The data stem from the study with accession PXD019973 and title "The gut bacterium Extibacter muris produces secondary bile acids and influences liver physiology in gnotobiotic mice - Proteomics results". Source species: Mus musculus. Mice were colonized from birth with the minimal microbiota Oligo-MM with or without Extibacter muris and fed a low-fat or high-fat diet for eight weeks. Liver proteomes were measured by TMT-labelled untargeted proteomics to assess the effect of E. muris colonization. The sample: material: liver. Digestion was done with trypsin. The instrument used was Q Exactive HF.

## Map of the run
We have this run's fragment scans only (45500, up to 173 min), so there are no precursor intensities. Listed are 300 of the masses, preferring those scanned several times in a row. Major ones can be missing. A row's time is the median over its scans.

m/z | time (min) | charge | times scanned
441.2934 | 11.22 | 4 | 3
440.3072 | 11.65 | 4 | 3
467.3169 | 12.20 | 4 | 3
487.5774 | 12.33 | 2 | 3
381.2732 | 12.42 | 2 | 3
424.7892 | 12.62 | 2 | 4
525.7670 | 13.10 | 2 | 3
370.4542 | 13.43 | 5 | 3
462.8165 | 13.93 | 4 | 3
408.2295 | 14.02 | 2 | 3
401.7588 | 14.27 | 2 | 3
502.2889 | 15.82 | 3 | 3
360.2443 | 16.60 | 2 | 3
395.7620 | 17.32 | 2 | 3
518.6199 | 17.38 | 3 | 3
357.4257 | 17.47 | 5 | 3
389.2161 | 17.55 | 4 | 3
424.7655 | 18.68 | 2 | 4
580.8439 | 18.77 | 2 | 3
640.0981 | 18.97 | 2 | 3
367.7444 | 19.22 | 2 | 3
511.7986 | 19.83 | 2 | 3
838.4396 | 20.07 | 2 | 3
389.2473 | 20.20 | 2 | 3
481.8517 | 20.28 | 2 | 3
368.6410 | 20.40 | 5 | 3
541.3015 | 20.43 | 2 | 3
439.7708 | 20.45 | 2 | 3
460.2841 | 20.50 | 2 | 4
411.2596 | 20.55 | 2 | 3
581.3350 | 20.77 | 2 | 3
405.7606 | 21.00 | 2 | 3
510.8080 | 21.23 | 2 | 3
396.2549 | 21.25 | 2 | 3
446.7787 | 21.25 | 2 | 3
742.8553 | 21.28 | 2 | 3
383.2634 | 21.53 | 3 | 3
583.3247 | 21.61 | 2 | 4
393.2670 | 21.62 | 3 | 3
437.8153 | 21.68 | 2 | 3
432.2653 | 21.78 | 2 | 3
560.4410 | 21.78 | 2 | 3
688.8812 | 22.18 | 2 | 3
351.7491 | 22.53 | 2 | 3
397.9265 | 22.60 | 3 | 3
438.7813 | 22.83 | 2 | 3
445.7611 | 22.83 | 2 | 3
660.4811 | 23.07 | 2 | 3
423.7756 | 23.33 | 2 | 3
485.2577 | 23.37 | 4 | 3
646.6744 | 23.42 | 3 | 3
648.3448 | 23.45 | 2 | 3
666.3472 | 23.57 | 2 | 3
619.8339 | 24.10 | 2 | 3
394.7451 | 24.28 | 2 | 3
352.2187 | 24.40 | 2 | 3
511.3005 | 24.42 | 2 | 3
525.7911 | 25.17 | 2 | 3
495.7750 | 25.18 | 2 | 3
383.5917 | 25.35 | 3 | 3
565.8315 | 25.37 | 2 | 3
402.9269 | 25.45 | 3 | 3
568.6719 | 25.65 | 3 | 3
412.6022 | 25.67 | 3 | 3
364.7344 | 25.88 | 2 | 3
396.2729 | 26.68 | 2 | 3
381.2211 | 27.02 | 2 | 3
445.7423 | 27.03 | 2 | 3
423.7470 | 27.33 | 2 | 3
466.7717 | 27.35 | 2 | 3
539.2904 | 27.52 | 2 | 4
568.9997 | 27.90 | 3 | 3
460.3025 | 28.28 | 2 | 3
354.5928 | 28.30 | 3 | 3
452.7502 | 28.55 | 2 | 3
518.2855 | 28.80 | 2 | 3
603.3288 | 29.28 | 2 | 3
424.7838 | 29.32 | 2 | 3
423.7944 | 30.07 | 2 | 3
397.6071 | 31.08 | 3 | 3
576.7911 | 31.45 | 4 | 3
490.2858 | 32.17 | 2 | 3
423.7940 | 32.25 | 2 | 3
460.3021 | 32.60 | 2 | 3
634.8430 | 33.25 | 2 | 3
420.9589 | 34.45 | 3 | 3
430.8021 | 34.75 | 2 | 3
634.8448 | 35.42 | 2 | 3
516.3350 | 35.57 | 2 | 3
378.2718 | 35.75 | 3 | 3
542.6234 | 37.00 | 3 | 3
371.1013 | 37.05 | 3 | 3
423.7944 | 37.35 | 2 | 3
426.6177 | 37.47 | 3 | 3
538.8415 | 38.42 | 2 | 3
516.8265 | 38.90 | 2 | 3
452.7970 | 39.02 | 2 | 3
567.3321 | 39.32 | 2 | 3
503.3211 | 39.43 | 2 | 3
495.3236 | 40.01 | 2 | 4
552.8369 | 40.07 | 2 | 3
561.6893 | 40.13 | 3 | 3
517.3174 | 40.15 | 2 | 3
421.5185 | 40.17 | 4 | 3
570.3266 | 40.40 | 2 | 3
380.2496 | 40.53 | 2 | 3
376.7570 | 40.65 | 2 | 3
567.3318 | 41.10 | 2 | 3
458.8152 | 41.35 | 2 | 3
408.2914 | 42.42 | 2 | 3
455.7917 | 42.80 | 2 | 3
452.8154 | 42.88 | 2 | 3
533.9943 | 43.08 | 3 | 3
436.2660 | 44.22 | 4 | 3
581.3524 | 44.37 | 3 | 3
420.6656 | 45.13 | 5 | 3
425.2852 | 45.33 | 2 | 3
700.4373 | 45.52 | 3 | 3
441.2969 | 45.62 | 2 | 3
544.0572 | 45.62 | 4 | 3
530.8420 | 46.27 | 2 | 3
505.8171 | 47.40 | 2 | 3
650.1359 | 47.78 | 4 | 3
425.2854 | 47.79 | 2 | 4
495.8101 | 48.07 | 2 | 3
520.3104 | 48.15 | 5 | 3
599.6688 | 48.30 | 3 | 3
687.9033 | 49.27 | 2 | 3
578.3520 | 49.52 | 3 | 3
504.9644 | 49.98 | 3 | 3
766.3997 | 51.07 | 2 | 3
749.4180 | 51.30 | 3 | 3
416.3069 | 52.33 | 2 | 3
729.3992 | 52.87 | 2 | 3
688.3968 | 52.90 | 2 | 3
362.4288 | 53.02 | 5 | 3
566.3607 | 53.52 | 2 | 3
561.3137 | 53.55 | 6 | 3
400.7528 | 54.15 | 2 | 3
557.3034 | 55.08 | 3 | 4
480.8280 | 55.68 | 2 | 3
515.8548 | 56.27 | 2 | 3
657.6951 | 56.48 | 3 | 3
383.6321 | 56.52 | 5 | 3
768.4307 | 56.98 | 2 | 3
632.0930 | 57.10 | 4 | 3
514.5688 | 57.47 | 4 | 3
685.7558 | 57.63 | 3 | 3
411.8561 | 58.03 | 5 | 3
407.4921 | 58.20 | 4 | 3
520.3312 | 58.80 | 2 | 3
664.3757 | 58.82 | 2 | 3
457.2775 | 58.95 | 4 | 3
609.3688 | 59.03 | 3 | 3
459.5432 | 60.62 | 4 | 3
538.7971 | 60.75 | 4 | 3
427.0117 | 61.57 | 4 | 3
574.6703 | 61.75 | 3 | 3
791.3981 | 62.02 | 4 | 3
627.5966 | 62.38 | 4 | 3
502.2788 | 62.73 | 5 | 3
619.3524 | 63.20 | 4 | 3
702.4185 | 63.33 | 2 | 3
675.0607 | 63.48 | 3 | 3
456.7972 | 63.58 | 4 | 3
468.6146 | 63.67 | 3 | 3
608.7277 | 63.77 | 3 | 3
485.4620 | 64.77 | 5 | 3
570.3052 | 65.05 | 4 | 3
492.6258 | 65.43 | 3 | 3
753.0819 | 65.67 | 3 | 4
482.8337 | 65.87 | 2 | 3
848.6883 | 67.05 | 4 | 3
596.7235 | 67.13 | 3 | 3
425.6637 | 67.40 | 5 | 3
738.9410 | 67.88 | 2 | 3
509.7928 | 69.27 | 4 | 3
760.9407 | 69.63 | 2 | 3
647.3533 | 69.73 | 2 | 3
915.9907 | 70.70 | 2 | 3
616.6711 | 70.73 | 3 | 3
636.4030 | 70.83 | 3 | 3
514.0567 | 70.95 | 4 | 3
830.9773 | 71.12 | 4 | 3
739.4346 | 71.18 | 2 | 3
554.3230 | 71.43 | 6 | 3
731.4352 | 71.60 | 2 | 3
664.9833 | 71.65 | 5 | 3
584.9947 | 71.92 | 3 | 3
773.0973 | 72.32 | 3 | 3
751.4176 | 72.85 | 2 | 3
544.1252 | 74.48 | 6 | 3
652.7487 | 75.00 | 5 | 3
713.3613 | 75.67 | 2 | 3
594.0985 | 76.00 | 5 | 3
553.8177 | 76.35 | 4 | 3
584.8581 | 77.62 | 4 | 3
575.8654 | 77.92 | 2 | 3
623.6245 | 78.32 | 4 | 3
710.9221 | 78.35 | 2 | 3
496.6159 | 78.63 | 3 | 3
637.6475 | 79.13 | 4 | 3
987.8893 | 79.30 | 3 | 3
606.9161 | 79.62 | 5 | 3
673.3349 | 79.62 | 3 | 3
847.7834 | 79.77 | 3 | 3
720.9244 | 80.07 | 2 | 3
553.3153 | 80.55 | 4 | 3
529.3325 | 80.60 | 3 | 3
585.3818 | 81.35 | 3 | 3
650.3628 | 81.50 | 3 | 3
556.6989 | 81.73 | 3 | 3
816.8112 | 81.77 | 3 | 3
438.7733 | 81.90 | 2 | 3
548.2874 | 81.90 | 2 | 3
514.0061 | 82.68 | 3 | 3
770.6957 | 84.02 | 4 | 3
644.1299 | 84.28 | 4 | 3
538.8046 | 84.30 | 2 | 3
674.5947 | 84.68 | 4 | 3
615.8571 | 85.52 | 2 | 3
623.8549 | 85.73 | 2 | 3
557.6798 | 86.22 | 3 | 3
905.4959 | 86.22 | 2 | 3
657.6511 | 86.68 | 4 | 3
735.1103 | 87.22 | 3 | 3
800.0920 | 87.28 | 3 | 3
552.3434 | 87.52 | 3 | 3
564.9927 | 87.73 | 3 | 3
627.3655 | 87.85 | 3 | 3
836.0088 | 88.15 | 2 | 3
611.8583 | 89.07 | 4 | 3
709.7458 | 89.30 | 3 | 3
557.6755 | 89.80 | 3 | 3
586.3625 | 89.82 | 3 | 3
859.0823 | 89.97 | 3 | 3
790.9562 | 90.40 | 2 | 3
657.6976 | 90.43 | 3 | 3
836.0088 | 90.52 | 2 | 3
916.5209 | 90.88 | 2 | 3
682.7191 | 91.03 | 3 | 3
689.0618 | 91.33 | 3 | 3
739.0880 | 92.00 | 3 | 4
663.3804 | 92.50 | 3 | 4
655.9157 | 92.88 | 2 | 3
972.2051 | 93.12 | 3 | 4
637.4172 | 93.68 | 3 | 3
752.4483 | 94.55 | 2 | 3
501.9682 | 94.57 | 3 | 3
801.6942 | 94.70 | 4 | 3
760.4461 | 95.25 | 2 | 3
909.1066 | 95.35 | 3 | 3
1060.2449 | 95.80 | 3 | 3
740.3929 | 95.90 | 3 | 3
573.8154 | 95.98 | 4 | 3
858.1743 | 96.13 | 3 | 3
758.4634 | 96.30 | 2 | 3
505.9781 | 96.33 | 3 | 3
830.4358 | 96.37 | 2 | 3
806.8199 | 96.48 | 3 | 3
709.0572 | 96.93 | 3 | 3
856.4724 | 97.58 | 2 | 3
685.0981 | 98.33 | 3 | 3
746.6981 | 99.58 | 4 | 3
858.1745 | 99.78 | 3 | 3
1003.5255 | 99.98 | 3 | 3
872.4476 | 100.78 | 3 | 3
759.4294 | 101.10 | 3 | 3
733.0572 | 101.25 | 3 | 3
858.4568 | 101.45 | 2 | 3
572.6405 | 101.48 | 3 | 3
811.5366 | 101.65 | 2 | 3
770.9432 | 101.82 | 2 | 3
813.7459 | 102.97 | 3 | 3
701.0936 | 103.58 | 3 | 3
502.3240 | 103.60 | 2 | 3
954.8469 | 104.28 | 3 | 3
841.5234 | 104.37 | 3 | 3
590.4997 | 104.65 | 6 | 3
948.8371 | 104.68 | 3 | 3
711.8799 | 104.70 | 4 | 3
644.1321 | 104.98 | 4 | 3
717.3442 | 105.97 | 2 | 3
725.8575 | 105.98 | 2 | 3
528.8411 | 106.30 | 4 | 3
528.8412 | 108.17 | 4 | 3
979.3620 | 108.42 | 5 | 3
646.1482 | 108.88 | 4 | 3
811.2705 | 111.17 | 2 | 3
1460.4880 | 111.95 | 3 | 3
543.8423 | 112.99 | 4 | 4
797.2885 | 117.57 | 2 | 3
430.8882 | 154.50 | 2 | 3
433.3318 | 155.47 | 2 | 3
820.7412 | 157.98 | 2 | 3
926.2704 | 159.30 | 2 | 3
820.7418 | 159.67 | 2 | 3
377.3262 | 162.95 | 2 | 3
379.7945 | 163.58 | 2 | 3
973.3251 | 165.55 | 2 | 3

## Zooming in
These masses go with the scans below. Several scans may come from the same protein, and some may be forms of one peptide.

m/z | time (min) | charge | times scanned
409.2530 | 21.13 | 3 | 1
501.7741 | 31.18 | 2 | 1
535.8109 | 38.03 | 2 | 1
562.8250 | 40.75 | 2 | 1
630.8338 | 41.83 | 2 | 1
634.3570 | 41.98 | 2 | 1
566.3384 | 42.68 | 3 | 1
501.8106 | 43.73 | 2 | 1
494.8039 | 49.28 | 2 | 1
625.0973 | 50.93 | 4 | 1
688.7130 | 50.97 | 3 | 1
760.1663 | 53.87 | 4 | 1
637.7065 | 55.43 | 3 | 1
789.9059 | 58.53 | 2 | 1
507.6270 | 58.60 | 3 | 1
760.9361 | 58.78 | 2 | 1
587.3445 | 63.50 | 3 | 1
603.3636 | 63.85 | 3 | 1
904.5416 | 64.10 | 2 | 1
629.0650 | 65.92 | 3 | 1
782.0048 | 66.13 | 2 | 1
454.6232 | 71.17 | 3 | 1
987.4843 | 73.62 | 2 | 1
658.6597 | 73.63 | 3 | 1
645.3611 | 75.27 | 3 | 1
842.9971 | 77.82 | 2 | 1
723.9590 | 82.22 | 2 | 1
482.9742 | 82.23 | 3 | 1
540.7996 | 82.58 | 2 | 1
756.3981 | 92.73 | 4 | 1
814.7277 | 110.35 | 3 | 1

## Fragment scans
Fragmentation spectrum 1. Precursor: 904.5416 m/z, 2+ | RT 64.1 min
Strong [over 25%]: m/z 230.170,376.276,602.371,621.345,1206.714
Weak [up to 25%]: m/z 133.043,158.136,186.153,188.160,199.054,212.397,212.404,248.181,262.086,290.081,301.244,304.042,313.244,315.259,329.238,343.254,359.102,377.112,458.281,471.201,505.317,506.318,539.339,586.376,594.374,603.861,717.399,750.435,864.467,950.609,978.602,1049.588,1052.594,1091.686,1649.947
Fragment assignments: 230.17 cleaved tag, 315.26 a1, 343.25 b1, 376.28 y1, 505.32 y2, 506.32 b2, 586.38 int. DK[TMT6plex]I, 594.37 y6^2+, 602.37 y3, 603.86 b6^2+, 621.35 b3, 717.40 y4, 950.61 a4, 978.60 b4, 1091.69 b5, 1206.71 b6
Leading candidate: [TMT6plex]-LYDK[TMT6plex]IDPEK[TMT6plex]
Match confidence: near certain, 99%

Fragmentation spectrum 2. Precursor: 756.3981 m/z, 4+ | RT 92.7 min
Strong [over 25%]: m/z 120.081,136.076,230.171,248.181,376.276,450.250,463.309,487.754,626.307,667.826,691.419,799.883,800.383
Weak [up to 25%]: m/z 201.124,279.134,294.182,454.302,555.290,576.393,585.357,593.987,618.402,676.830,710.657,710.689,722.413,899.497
Fragment assignments: 120.08 Imm-F, 136.08 Imm-Y, 201.12 int. LS, 230.17 cleaved tag, 376.28 y1, 463.31 y2, 487.75 b6^2+, 576.39 y3, 585.36 b3, 626.31 b8^2+, 667.83 b9-18^2+, 676.83 b9^2+, 691.42 y4, 722.41 b4, 799.88 b11-18^2+, 800.38 b11-18^2+ isotope
Leading candidate: [TMT6plex]-NLQHHDYNTYTFLDLNLDLSK[TMT6plex]
Match confidence: very likely, 90%

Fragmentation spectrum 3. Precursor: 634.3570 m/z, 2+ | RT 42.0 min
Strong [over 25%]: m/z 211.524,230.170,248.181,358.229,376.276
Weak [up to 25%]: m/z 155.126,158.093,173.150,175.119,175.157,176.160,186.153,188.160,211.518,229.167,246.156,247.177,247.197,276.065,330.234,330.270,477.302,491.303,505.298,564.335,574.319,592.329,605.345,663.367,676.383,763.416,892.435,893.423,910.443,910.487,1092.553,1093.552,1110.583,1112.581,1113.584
Fragment assignments: 230.17 cleaved tag, 330.23 a1, 358.23 b1, 376.28 y1, 477.30 a2, 491.30 y2, 505.30 b2, 564.34 a3, 574.32 b3-18, 592.33 b3, 605.35 y3, 663.37 b4, 676.38 y4, 763.42 y5, 892.44 b6, 910.49 y6
Leading candidate: [TMT6plex]-QFSANDK[TMT6plex]
Match confidence: near certain, 99%

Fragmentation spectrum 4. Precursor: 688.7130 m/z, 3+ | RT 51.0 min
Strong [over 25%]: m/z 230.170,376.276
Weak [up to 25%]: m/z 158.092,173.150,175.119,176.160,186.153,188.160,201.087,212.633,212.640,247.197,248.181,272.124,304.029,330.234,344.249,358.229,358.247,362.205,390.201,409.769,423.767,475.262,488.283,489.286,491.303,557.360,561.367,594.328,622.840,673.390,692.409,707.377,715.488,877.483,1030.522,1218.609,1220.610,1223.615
Fragment assignments: 230.17 cleaved tag, 330.23 a1, 358.23 b1, 358.25 b2^2+, 376.28 y1, 423.77 b3^2+, 491.30 y2, 594.33 b6^2+, 622.84 b7^2+, 707.38 y4, 715.49 b2, 877.48 y6, 1218.61 y9
Leading candidate: [TMT6plex]-QK[TMT6plex]MPEDGLSEDK[TMT6plex]
Match confidence: near certain, 99%

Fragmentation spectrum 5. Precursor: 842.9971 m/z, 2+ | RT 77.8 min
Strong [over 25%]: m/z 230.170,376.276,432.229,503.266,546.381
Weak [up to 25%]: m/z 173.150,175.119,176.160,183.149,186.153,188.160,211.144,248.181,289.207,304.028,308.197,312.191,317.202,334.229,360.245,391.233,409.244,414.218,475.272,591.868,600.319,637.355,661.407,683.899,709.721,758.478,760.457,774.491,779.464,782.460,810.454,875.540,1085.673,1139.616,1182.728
Fragment assignments: 183.15 int. PL-28, 211.14 int. PL, 230.17 cleaved tag, 289.21 a1, 308.20 int. PPL, 312.19 int. PLT, 317.20 b1, 376.28 y1, 409.24 int. PPLT, 414.22 b2-18, 432.23 b2, 475.27 a3, 503.27 b3, 546.38 y3, 591.87 y9^2+, 600.32 b4, 637.36 int. PPLTLD, 661.41 y4, 774.49 y5, 782.46 a6, 810.45 b6, 875.54 y6, 1085.67 y8, 1139.62 b9, 1182.73 y9
Leading candidate: [TMT6plex]-SDAPPLTLDGIK[TMT6plex]
Match confidence: near certain, 99%

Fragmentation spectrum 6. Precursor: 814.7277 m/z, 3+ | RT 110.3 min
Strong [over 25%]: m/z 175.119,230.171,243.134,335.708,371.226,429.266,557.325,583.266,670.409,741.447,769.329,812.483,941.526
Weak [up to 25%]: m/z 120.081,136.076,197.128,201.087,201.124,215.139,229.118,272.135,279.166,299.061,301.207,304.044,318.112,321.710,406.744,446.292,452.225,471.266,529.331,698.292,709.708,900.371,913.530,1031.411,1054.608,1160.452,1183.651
Fragment assignments: 136.08 Imm-Y, 175.12 y1, 201.09 int. AE, 201.12 int. EV-28, 215.14 int. EL-28, 229.12 int. EV, 230.17 cleaved tag, 243.13 int. EL, 272.14 y2-17, 301.21 b1, 318.11 int. MAD, 429.27 b2, 452.23 y3, 529.33 a3, 557.33 b3, 583.27 y4, 670.41 b4, 698.29 y5, 741.45 b5, 769.33 y6, 812.48 b6, 900.37 y7, 913.53 a7, 941.53 b7, 1031.41 y8, 1054.61 b8, 1160.45 y9, 1183.65 b9
Leading candidate: [TMT6plex]-AQQLAAELEVEMMADMYNR
Match confidence: near certain, 99%

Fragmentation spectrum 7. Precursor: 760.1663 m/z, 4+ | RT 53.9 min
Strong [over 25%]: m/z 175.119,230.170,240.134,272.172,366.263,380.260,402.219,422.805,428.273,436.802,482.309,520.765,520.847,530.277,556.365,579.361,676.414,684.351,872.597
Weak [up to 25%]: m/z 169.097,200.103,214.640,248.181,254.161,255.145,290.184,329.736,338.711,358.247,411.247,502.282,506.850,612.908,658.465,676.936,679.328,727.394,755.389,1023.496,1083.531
Fragment assignments: 169.10 int. PA, 175.12 y1, 200.10 int. QA, 214.64 y3^2+, 230.17 cleaved tag, 240.13 int. PAA, 254.16 y2-18, 255.15 y2-17, 272.17 y2, 329.74 b2^2+, 380.26 b3^2+, 411.25 y3-17, 428.27 y3, 436.80 b4^2+, 520.77 y10^2+, 520.85 b6^2+, 556.37 b7^2+, 612.91 b8^2+, 658.47 b2, 676.94 b9^2+, 679.33 y13^2+, 872.60 b4, 1023.50 y10-17, 1083.53 y21^2+
Leading candidate: [TMT6plex]-K[TMT6plex]ATIPAALQAQESTEGPGTGQDRPR
Match confidence: near certain, 99%

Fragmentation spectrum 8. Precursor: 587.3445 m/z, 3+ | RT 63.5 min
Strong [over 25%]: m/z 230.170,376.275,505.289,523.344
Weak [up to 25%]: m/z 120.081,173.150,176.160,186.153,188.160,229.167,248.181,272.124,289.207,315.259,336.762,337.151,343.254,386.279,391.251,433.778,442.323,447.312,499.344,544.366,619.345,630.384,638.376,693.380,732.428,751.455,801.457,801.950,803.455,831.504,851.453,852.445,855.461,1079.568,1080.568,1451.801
Fragment assignments: 120.08 Imm-F, 230.17 cleaved tag, 289.21 a1, 376.28 y1, 505.29 b5^2+, 523.34 y2, 619.35 b7^2+, 638.38 y3, 693.38 int. GK[TMT6plex]YD, 751.46 y4
Leading candidate: [TMT6plex]-SGK[TMT6plex]YDLDFK[TMT6plex]
Match confidence: near certain, 99%
Probable second peptide in the scan: [TMT6plex]-LVGMPAK[TMT6plex], 2+, precursor 587.38. Ions: 442.32 b2, 447.31 y2, 499.34 b3, 544.37 y3, 630.38 b4, 732.43 y5

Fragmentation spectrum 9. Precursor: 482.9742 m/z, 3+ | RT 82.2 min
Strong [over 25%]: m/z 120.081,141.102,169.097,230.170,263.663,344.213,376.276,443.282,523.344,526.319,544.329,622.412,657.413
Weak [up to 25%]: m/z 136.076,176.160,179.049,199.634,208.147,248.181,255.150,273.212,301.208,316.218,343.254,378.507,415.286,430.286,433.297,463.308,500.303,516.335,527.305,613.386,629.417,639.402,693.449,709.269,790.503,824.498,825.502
Fragment assignments: 120.08 Imm-F, 141.10 int. PA-28, 169.10 int. PA, 230.17 cleaved tag, 316.22 a1, 344.21 b1, 376.28 y1, 415.29 a2, 443.28 b2, 516.34 a3, 523.34 y2, 526.32 b3-18, 527.31 b3-17, 544.33 b3, 622.41 y3, 629.42 a4, 639.40 b4-18, 657.41 b4, 693.45 y4, 790.50 y5, 825.50 b6
Leading candidate: [TMT6plex]-NVTLPAVFK[TMT6plex]
Match confidence: near certain, 99%

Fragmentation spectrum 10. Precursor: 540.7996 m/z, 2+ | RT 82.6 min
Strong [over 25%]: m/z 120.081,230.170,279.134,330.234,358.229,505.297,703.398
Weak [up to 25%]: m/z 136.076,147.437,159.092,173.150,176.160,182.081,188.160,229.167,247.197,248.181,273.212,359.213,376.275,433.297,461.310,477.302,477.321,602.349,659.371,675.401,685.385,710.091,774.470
Fragment assignments: 120.08 Imm-F, 136.08 Imm-Y, 182.08 y1, 230.17 cleaved tag, 279.13 y2, 330.23 a1, 358.23 b1, 477.30 a2, 505.30 b2, 602.35 b3, 675.40 a4, 685.39 b4-18, 703.40 b4
Leading candidate: [TMT6plex]-QFPTVPY
Match confidence: near certain, 99%

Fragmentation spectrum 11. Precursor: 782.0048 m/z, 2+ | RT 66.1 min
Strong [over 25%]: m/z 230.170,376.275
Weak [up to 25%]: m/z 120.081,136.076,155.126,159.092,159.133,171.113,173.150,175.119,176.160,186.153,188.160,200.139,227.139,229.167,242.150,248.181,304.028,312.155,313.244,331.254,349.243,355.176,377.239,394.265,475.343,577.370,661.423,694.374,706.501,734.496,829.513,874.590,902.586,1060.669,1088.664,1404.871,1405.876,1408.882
Fragment assignments: 120.08 Imm-F, 159.09 Imm-W, 230.17 cleaved tag, 349.24 a1, 355.18 int. PAW, 376.28 y1, 377.24 b1, 475.34 y2, 661.42 y3, 706.50 a2, 734.50 b2, 829.51 y5, 874.59 a4, 902.59 b4, 1060.67 a5, 1088.66 b5
Leading candidate: [TMT6plex]-FK[TMT6plex]PAWVK[TMT6plex]
Match confidence: near certain, 99%

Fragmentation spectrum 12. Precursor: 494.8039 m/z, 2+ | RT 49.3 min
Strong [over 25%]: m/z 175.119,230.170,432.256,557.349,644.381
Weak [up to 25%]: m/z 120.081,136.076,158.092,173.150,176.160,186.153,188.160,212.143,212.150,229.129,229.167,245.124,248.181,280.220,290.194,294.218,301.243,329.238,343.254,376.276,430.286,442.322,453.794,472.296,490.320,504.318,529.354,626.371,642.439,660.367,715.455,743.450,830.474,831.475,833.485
Fragment assignments: 158.09 y1-17, 175.12 y1, 229.13 y2-17, 230.17 cleaved tag, 301.24 a1, 329.24 b1, 432.26 y4, 442.32 b2, 529.35 a3, 557.35 b3, 626.37 b4-18, 644.38 b4, 660.37 y6, 715.46 a5, 743.45 b5
Leading candidate: [TMT6plex]-VLDSVAR
Match confidence: near certain, 99%

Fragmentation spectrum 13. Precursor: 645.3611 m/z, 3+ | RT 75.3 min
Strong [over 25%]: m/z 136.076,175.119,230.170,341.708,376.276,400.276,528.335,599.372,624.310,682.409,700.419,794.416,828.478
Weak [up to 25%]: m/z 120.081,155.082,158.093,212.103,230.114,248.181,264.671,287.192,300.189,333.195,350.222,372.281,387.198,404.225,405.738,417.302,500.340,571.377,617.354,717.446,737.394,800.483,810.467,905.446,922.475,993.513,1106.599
Fragment assignments: 136.08 Imm-Y, 158.09 y1-17, 175.12 y1, 212.10 int. TQ-18, 230.11 int. TQ, 230.17 cleaved tag, 287.19 b1, 372.28 a2, 387.20 y4-17, 400.28 b2, 404.23 y4, 500.34 a3, 528.34 b3, 571.38 a4, 599.37 b4, 624.31 y6, 682.41 b5-18, 700.42 b5, 737.39 y7, 794.42 y8, 800.48 a6, 810.47 b6-18, 828.48 b6, 905.45 y9-17, 922.48 y9, 993.51 y10, 1106.60 y11
Leading candidate: [TMT6plex]-GLQATQLAQGLGYTGAR
Match confidence: near certain, 99%

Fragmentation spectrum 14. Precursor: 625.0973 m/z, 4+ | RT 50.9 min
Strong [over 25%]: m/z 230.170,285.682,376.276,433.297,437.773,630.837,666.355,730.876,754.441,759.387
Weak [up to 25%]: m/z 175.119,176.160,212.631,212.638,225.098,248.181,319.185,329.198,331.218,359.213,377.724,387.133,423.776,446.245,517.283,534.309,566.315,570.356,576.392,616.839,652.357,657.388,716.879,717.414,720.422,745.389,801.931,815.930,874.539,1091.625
Fragment assignments: 225.10 int. SH, 230.17 cleaved tag, 285.68 y3^2+, 329.20 y4^2+, 331.22 a1, 359.21 b1, 376.28 y1, 377.72 y5^2+, 387.13 int. PC[Carbamidomethyl]E, 433.30 y2, 437.77 b4^2+, 446.25 b2, 517.28 b3, 566.32 b6^2+, 570.36 y3, 630.84 b7^2+, 657.39 y4, 666.36 b8^2+, 730.88 b9^2+, 754.44 y5, 759.39 b10^2+, 815.93 b11^2+, 874.54 b4
Leading candidate: [TMT6plex]-ESAK[TMT6plex]PC[Carbamidomethyl]EAEGILPSHGK[TMT6plex]
Match confidence: near certain, 99%

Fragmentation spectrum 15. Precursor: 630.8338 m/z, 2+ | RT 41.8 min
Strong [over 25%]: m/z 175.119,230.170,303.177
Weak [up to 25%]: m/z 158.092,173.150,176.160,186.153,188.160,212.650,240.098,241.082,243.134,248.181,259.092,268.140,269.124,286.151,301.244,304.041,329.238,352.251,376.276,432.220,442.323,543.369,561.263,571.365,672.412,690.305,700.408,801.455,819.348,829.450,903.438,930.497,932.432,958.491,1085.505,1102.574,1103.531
Fragment assignments: 158.09 y1-17, 175.12 y1, 230.17 cleaved tag, 241.08 int. EE-18, 243.13 int. LE, 259.09 int. EE, 286.15 y2-17, 301.24 a1, 303.18 y2, 329.24 b1, 432.22 y3, 442.32 b2, 543.37 a3, 561.26 y4, 571.37 b3, 672.41 a4, 690.31 y5, 700.41 b4, 801.46 a5, 819.35 y6, 829.45 b5, 930.50 a6, 932.43 y7, 958.49 b6
Leading candidate: [TMT6plex]-VLEEEEQR
Match confidence: near certain, 99%

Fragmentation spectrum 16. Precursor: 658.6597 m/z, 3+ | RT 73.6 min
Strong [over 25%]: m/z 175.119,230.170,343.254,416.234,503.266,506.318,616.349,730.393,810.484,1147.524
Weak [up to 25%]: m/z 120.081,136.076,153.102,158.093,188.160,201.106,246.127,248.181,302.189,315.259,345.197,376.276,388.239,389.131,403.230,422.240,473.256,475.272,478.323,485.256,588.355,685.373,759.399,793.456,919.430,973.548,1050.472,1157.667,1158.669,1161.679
Fragment assignments: 158.09 y1-17, 175.12 y1, 230.17 cleaved tag, 345.20 b1, 388.24 a2, 389.13 int. PMC[Carbamidomethyl], 403.23 y3, 416.23 b2, 422.24 int. INPP, 475.27 a3, 485.26 b3-18, 503.27 b3, 588.36 a4, 616.35 b4, 730.39 b5, 759.40 y6, 919.43 y7, 1050.47 y8, 1147.52 y9
Leading candidate: [TMT6plex]-DASINPPMC[Carbamidomethyl]LQDVER
Match confidence: near certain, 99%

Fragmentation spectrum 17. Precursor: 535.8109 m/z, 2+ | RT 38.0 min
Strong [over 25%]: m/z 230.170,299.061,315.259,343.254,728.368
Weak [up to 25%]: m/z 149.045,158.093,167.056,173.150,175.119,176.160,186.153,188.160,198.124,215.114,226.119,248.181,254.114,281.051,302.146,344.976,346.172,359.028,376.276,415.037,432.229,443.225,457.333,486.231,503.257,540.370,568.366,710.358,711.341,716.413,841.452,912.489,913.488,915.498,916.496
Fragment assignments: 158.09 y1-17, 175.12 y1, 215.11 y2-17, 230.17 cleaved tag, 302.15 y3-17, 315.26 a1, 343.25 b1, 486.23 y5-17, 503.26 y5, 540.37 a3, 568.37 b3, 710.36 y7-18, 711.34 y7-17, 728.37 y7
Leading candidate: [TMT6plex]-LPQPSSGR
Match confidence: very likely, 90%

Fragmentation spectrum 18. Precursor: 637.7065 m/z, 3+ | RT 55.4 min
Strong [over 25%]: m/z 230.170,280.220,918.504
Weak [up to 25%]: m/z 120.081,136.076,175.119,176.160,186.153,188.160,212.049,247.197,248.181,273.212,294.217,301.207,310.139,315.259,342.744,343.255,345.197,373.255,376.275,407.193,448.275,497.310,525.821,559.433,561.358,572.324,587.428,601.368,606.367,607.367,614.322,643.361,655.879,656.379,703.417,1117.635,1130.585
Fragment assignments: 136.08 Imm-Y, 175.12 y1, 230.17 cleaved tag, 294.22 b1^2+, 310.14 int. PPD, 342.74 b2^2+, 373.26 y3, 407.19 int. PPPD, 497.31 b5^2+, 525.82 b6^2+, 559.43 a1, 587.43 b1, 601.37 y5, 614.32 y11^2+, 655.88 b8^2+, 656.38 b8^2+ isotope, 918.50 y8, 1130.59 y10
Leading candidate: [TMT6plex]-K[TMT6plex]PPPDGPYVEVVR
Match confidence: near certain, 99%
Probable second peptide in the scan: [TMT6plex]-DINAYNGETPTEK[TMT6plex], 3+, precursor 637.34. Ions: 376.28 y1, 572.32 b3, 606.37 y3, 643.36 b4, 703.42 y4

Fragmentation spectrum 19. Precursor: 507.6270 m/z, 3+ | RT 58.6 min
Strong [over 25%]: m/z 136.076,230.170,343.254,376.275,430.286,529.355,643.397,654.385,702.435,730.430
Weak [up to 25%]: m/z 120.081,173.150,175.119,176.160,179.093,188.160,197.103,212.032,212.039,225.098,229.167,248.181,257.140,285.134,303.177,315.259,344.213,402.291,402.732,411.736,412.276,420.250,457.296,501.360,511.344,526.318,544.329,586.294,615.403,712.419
Fragment assignments: 120.08 Imm-F, 197.10 int. SH-28, 225.10 int. SH, 230.17 cleaved tag, 257.14 int. HF-28, 285.13 int. HF, 315.26 a1, 343.25 b1, 376.28 y1, 402.29 a2, 412.28 b2-18, 430.29 b2, 501.36 a3, 511.34 b3-18, 529.36 b3, 615.40 a4, 643.40 b4, 654.39 y3, 702.44 a5, 712.42 b5-18, 730.43 b5
Leading candidate: [TMT6plex]-LSVNSHFMK[TMT6plex]
Match confidence: near certain, 99%

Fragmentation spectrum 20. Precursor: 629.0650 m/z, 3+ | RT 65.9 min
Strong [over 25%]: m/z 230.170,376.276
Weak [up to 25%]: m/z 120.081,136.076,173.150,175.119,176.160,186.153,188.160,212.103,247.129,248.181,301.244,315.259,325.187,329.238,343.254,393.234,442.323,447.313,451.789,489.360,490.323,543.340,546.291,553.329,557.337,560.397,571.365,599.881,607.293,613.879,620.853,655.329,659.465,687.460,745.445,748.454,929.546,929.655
Fragment assignments: 120.08 Imm-F, 136.08 Imm-Y, 230.17 cleaved tag, 315.26 a1, 343.25 b1, 376.28 y1, 490.32 b2, 929.66 y4
Leading candidate: [TMT6plex]-IFYTTTPVK[TMT6plex]K[TMT6plex]
Match confidence: very likely, 90%

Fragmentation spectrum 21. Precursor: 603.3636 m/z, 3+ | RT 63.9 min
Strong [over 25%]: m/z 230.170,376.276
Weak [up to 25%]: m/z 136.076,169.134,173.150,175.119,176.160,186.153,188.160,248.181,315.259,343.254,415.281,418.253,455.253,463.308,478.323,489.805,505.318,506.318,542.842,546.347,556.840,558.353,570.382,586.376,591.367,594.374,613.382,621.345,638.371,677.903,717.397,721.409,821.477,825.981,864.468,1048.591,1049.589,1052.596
The same neutral mass as scan 1, at another charge and at about the same time. Recurring here: that scan's b1, b2, b3, y1, y2, y4 and y6^2+.
Fragment assignments: 136.08 Imm-Y, 230.17 cleaved tag, 315.26 a1, 343.25 b1, 376.28 y1, 478.32 a2, 489.81 b4^2+, 505.32 y2, 506.32 b2, 546.35 b5^2+, 586.38 int. DK[TMT6plex]I, 594.37 y6^2+, 621.35 b3, 717.40 y4
Leading candidate: [TMT6plex]-LYDK[TMT6plex]IDPEK[TMT6plex]
Match confidence: near certain, 99%

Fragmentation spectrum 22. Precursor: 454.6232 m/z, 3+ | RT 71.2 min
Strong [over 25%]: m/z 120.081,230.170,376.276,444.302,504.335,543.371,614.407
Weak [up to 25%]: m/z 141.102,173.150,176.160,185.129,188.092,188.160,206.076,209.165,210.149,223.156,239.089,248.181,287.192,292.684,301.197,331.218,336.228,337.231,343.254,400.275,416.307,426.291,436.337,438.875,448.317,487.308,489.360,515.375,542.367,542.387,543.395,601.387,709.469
Fragment assignments: 120.08 Imm-F, 230.17 cleaved tag, 292.68 y3-17^2+, 301.20 y3^2+, 331.22 b1, 376.28 y1, 416.31 a2, 426.29 b2-18, 444.30 b2, 487.31 y2-17, 504.34 y2, 515.38 a3, 543.37 b3, 601.39 y3, 614.41 b4
Leading candidate: [TMT6plex]-TLVAFPQK[TMT6plex]
Match confidence: near certain, 99%

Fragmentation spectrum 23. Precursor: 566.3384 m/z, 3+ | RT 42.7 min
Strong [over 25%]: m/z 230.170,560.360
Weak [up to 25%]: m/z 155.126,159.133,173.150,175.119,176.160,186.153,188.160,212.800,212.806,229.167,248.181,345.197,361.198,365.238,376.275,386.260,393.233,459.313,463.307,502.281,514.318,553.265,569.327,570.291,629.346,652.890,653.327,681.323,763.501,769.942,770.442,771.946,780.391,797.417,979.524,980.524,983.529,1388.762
Fragment assignments: 230.17 cleaved tag, 365.24 a1, 376.28 y1, 393.23 b1, 459.31 y4^2+, 463.31 y2, 553.27 b2, 560.36 y3, 569.33 b5^2+, 652.89 y7^2+, 653.33 a3, 681.32 b3, 780.39 b4
Leading candidate: [TMT6plex]-YC[Carbamidomethyl]QVK[TMT6plex]PSK[TMT6plex]
Match confidence: near certain, 99%

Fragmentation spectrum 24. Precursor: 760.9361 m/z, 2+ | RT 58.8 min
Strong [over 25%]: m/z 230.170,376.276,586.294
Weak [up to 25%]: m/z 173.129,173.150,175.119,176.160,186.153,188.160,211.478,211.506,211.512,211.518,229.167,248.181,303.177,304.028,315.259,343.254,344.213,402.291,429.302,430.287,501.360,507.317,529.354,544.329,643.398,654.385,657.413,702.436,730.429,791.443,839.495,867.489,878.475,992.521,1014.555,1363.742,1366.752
The same neutral mass as scan 19, at another charge and at about the same time. Recurring here: scan 19's b1, b2, b3, b4, b5, y1 and y3.
Fragment assignments: 230.17 cleaved tag, 315.26 a1, 343.25 b1, 376.28 y1, 402.29 a2, 430.29 b2, 501.36 a3, 507.32 y2, 529.35 b3, 643.40 b4, 654.39 y3, 702.44 a5, 730.43 b5, 791.44 y4, 839.50 a6, 867.49 b6, 878.48 y5, 992.52 y6, 1014.56 b7
Leading candidate: [TMT6plex]-LSVNSHFMK[TMT6plex]
Match confidence: near certain, 99%

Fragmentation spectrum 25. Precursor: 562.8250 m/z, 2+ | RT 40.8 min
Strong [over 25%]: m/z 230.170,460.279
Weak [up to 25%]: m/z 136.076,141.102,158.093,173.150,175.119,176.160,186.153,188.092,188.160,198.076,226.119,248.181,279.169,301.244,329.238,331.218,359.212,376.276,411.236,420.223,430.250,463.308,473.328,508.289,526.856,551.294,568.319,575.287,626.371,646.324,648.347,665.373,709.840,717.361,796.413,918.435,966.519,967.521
Fragment assignments: 158.09 y1-17, 175.12 y1, 230.17 cleaved tag, 301.24 a1, 329.24 b1, 420.22 int. PPPQ, 460.28 b2, 551.29 y5-17, 568.32 y5, 648.35 y6-17, 665.37 y6, 796.41 y7
Leading candidate: [TMT6plex]-VMPPPQAR
Match confidence: near certain, 98%

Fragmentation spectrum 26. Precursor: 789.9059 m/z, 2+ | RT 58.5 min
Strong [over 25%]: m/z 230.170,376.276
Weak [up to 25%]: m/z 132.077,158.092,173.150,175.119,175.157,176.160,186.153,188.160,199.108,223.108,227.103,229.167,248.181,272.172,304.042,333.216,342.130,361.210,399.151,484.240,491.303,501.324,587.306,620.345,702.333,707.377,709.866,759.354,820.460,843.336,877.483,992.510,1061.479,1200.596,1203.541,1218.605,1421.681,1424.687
Compared with scan 4, this peptide measures about 485.32 Da lighter. Recurring here: that scan's y1, y2, y4, y6 and y9.
Fragment assignments: 199.11 int. PE-28, 227.10 int. PE, 230.17 cleaved tag, 333.22 a1, 342.13 int. PED, 361.21 b1, 376.28 y1, 399.15 int. PEDG, 491.30 y2, 587.31 b3, 620.35 y3, 702.33 b4, 707.38 y4, 759.35 b5, 820.46 y5, 877.48 y6, 992.51 y7, 1200.60 y9-18, 1203.54 b9, 1218.61 y9
Leading candidate: [TMT6plex]-MPEDGLSEDK[TMT6plex]
Match confidence: near certain, 99%

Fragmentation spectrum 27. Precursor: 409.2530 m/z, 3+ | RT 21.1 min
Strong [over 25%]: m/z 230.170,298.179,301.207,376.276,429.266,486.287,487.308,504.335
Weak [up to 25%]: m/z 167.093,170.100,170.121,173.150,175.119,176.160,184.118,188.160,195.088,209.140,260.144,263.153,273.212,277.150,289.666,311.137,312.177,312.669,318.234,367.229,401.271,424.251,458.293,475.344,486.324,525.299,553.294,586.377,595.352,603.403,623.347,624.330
Fragment assignments: 167.09 int. GH-28, 195.09 int. GH, 230.17 cleaved tag, 273.21 a1, 301.21 b1, 312.18 b4^2+, 376.28 y1, 401.27 a2, 429.27 b2, 458.29 a3, 486.29 b3, 486.32 y2-18, 487.31 y2-17, 504.34 y2, 586.38 y3-17, 595.35 a4, 603.40 y3, 623.35 b4
Leading candidate: [TMT6plex]-AQGHVQK[TMT6plex]
Match confidence: near certain, 99%

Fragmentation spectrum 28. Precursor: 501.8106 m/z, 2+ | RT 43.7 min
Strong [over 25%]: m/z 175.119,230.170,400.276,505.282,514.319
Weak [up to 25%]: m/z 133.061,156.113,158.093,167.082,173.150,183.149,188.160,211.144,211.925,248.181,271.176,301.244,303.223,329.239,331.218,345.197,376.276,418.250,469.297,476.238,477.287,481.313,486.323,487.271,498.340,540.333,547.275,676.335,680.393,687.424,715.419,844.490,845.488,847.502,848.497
Fragment assignments: 158.09 y1-17, 175.12 y1, 230.17 cleaved tag, 271.18 y2-17, 303.22 a1, 331.22 b1, 418.25 b2, 477.29 a3, 481.31 y4-17, 487.27 b3-18, 498.34 y4, 505.28 b3, 687.42 a5, 715.42 b5
Leading candidate: [TMT6plex]-TSSPLLR
Match confidence: near certain, 98%

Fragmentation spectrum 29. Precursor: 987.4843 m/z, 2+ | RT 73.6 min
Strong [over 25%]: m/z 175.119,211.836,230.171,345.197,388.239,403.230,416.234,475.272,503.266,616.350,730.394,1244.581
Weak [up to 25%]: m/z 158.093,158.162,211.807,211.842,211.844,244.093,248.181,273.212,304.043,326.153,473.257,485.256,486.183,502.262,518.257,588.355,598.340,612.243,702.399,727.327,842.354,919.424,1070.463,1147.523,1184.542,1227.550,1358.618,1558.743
Same neutral mass as scan 16, in a different charge state and at about the same time. Recurring here: scan 16's b2, b3, b4, b5, y1, y3, y7 and y9.
Fragment assignments: 158.09 y1-17, 175.12 y1, 230.17 cleaved tag, 244.09 int. QD, 326.15 int. PPM, 345.20 b1, 388.24 a2, 403.23 y3, 416.23 b2, 475.27 a3, 485.26 b3-18, 486.18 int. PPMC[Carbamidomethyl], 503.27 b3, 518.26 y4, 588.36 a4, 598.34 b4-18, 616.35 b4, 702.40 a5, 727.33 int. PPMC[Carbamidomethyl]LQ, 730.39 b5, 919.42 y7, 1147.52 y9, 1227.55 y10-17, 1244.58 y10, 1358.62 y11, 1558.74 y13
Leading candidate: [TMT6plex]-DASINPPMC[Carbamidomethyl]LQDVER
Match confidence: near certain, 99%

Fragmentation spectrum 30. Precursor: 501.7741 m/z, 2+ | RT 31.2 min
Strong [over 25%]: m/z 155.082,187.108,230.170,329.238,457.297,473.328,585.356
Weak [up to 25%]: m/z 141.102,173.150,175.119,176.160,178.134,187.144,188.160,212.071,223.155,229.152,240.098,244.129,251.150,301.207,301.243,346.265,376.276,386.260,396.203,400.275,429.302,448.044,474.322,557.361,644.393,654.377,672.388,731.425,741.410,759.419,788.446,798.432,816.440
Fragment assignments: 155.08 int. GP, 187.11 y2, 230.17 cleaved tag, 244.13 y3, 301.24 a1, 329.24 b1, 429.30 a2, 457.30 b2, 557.36 a3, 585.36 b3, 644.39 a4, 654.38 b4-18, 672.39 b4, 731.43 a5, 741.41 b5-18, 759.42 b5, 788.45 a6, 798.43 b6-18, 816.44 b6
Leading candidate: [TMT6plex]-VQQSSGPA
Match confidence: near certain, 99%

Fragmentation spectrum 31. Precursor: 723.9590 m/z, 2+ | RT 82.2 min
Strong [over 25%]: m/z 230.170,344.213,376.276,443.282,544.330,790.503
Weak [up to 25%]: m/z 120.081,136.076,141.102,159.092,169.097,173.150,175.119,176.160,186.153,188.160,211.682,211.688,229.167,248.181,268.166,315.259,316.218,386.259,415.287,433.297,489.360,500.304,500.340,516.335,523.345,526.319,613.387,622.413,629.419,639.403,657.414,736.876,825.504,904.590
Same neutral mass as scan 9, in a different charge state and at about the same time. Shared peaks include scan 9's b2, b3, b4, b6, y1, y2, y3 and y5.
Fragment assignments: 120.08 Imm-F, 141.10 int. PA-28, 169.10 int. PA, 230.17 cleaved tag, 268.17 int. PAV, 316.22 a1, 344.21 b1, 376.28 y1, 415.29 a2, 443.28 b2, 516.34 a3, 523.35 y2, 526.32 b3-18, 544.33 b3, 622.41 y3, 629.42 a4, 639.40 b4-18, 657.41 b4, 790.50 y5, 825.50 b6
Leading candidate: [TMT6plex]-NVTLPAVFK[TMT6plex]
Match confidence: near certain, 99%

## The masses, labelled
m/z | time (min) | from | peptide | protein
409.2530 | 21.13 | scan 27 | [TMT6plex]-AQGHVQK[TMT6plex] | Ndufv3
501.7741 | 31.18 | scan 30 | [TMT6plex]-VQQSSGPA | Timm10
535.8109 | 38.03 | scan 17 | [TMT6plex]-LPQPSSGR | Ndufv3
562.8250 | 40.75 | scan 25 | [TMT6plex]-VMPPPQAR | Ndufv3
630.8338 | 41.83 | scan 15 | [TMT6plex]-VLEEEEQR | Cald1
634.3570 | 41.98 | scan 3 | [TMT6plex]-QFSANDK[TMT6plex] | Pgm1
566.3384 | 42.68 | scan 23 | [TMT6plex]-YC[Carbamidomethyl]QVK[TMT6plex]PSK[TMT6plex] | Tstd3
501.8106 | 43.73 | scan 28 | [TMT6plex]-TSSPLLR | Ndufv3
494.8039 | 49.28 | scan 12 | [TMT6plex]-VLDSVAR | Cisd2
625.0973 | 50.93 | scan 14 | [TMT6plex]-ESAK[TMT6plex]PC[Carbamidomethyl]EAEGILPSHGK[TMT6plex] | Ndufv3
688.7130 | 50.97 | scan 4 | [TMT6plex]-QK[TMT6plex]MPEDGLSEDK[TMT6plex] | Cald1
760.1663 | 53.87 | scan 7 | [TMT6plex]-K[TMT6plex]ATIPAALQAQESTEGPGTGQDRPR | Cyp27a1
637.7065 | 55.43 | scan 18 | [TMT6plex]-K[TMT6plex]PPPDGPYVEVVR | Gsta4
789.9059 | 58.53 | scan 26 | [TMT6plex]-MPEDGLSEDK[TMT6plex] | Cald1
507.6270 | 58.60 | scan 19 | [TMT6plex]-LSVNSHFMK[TMT6plex] | Ndufab1
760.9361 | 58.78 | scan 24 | [TMT6plex]-LSVNSHFMK[TMT6plex] | Ndufab1
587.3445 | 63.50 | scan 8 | [TMT6plex]-SGK[TMT6plex]YDLDFK[TMT6plex] | Eno1
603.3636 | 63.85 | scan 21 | [TMT6plex]-LYDK[TMT6plex]IDPEK[TMT6plex] | Ndufab1
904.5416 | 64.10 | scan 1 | [TMT6plex]-LYDK[TMT6plex]IDPEK[TMT6plex] | Ndufab1
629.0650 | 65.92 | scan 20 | [TMT6plex]-IFYTTTPVK[TMT6plex]K[TMT6plex] | Lactb2
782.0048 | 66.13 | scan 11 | [TMT6plex]-FK[TMT6plex]PAWVK[TMT6plex] | Ces3a (or a close relative)
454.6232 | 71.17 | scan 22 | [TMT6plex]-TLVAFPQK[TMT6plex] | Ndufv3
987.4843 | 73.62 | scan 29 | [TMT6plex]-DASINPPMC[Carbamidomethyl]LQDVER | Ces3a
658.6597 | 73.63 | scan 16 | [TMT6plex]-DASINPPMC[Carbamidomethyl]LQDVER | Ces3a
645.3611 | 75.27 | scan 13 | [TMT6plex]-GLQATQLAQGLGYTGAR | Tstd1
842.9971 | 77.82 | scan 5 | [TMT6plex]-SDAPPLTLDGIK[TMT6plex] | Ndufab1
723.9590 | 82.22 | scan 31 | [TMT6plex]-NVTLPAVFK[TMT6plex] | Rpl4
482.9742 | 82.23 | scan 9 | [TMT6plex]-NVTLPAVFK[TMT6plex] | Rpl4
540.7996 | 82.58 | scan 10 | [TMT6plex]-QFPTVPY | Ces3a (or a close relative)
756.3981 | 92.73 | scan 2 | [TMT6plex]-NLQHHDYNTYTFLDLNLDLSK[TMT6plex] | Ndufv3
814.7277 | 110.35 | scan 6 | [TMT6plex]-AQQLAAELEVEMMADMYNR | Timm10

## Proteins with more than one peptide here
- Scans 1, 5, 19, 21 and 24: 3 peptides of Acyl carrier protein, mitochondrial (Ndufab1, Q9CR21). These scans cover residues 69-80 and 89-106 of its 156 residues.
- Scans 2, 14, 17, 22, 25, 27 and 28: 7 peptides of NADH:ubiquinone oxidoreductase core subunit V3 (Ndufv3, Q3U422). These scans cover residues 120-135, 141-147, 278-294, 342-348, 433-453 and 456-463 of its 468 residues.
- Scans 4, 15 and 26: 3 peptides of Caldesmon 1 (Cald1, E9QA15). These scans cover residues 554-561 and 596-607 of its 768 residues.
- Scans 6 and 30: 2 peptides of Mitochondrial import inner membrane translocase subunit Tim10 (Timm10, P62073). These scans cover residues 6-24 and 83-90 of its 90 residues.
- Scans 10, 11, 16 and 29: 3 peptides of Carboxylesterase 3A (Ces3a, Q63880). These scans cover residues 92-106, 333-339 and 451-457 of its 571 residues. 2 of the peptides could also come from a close relative.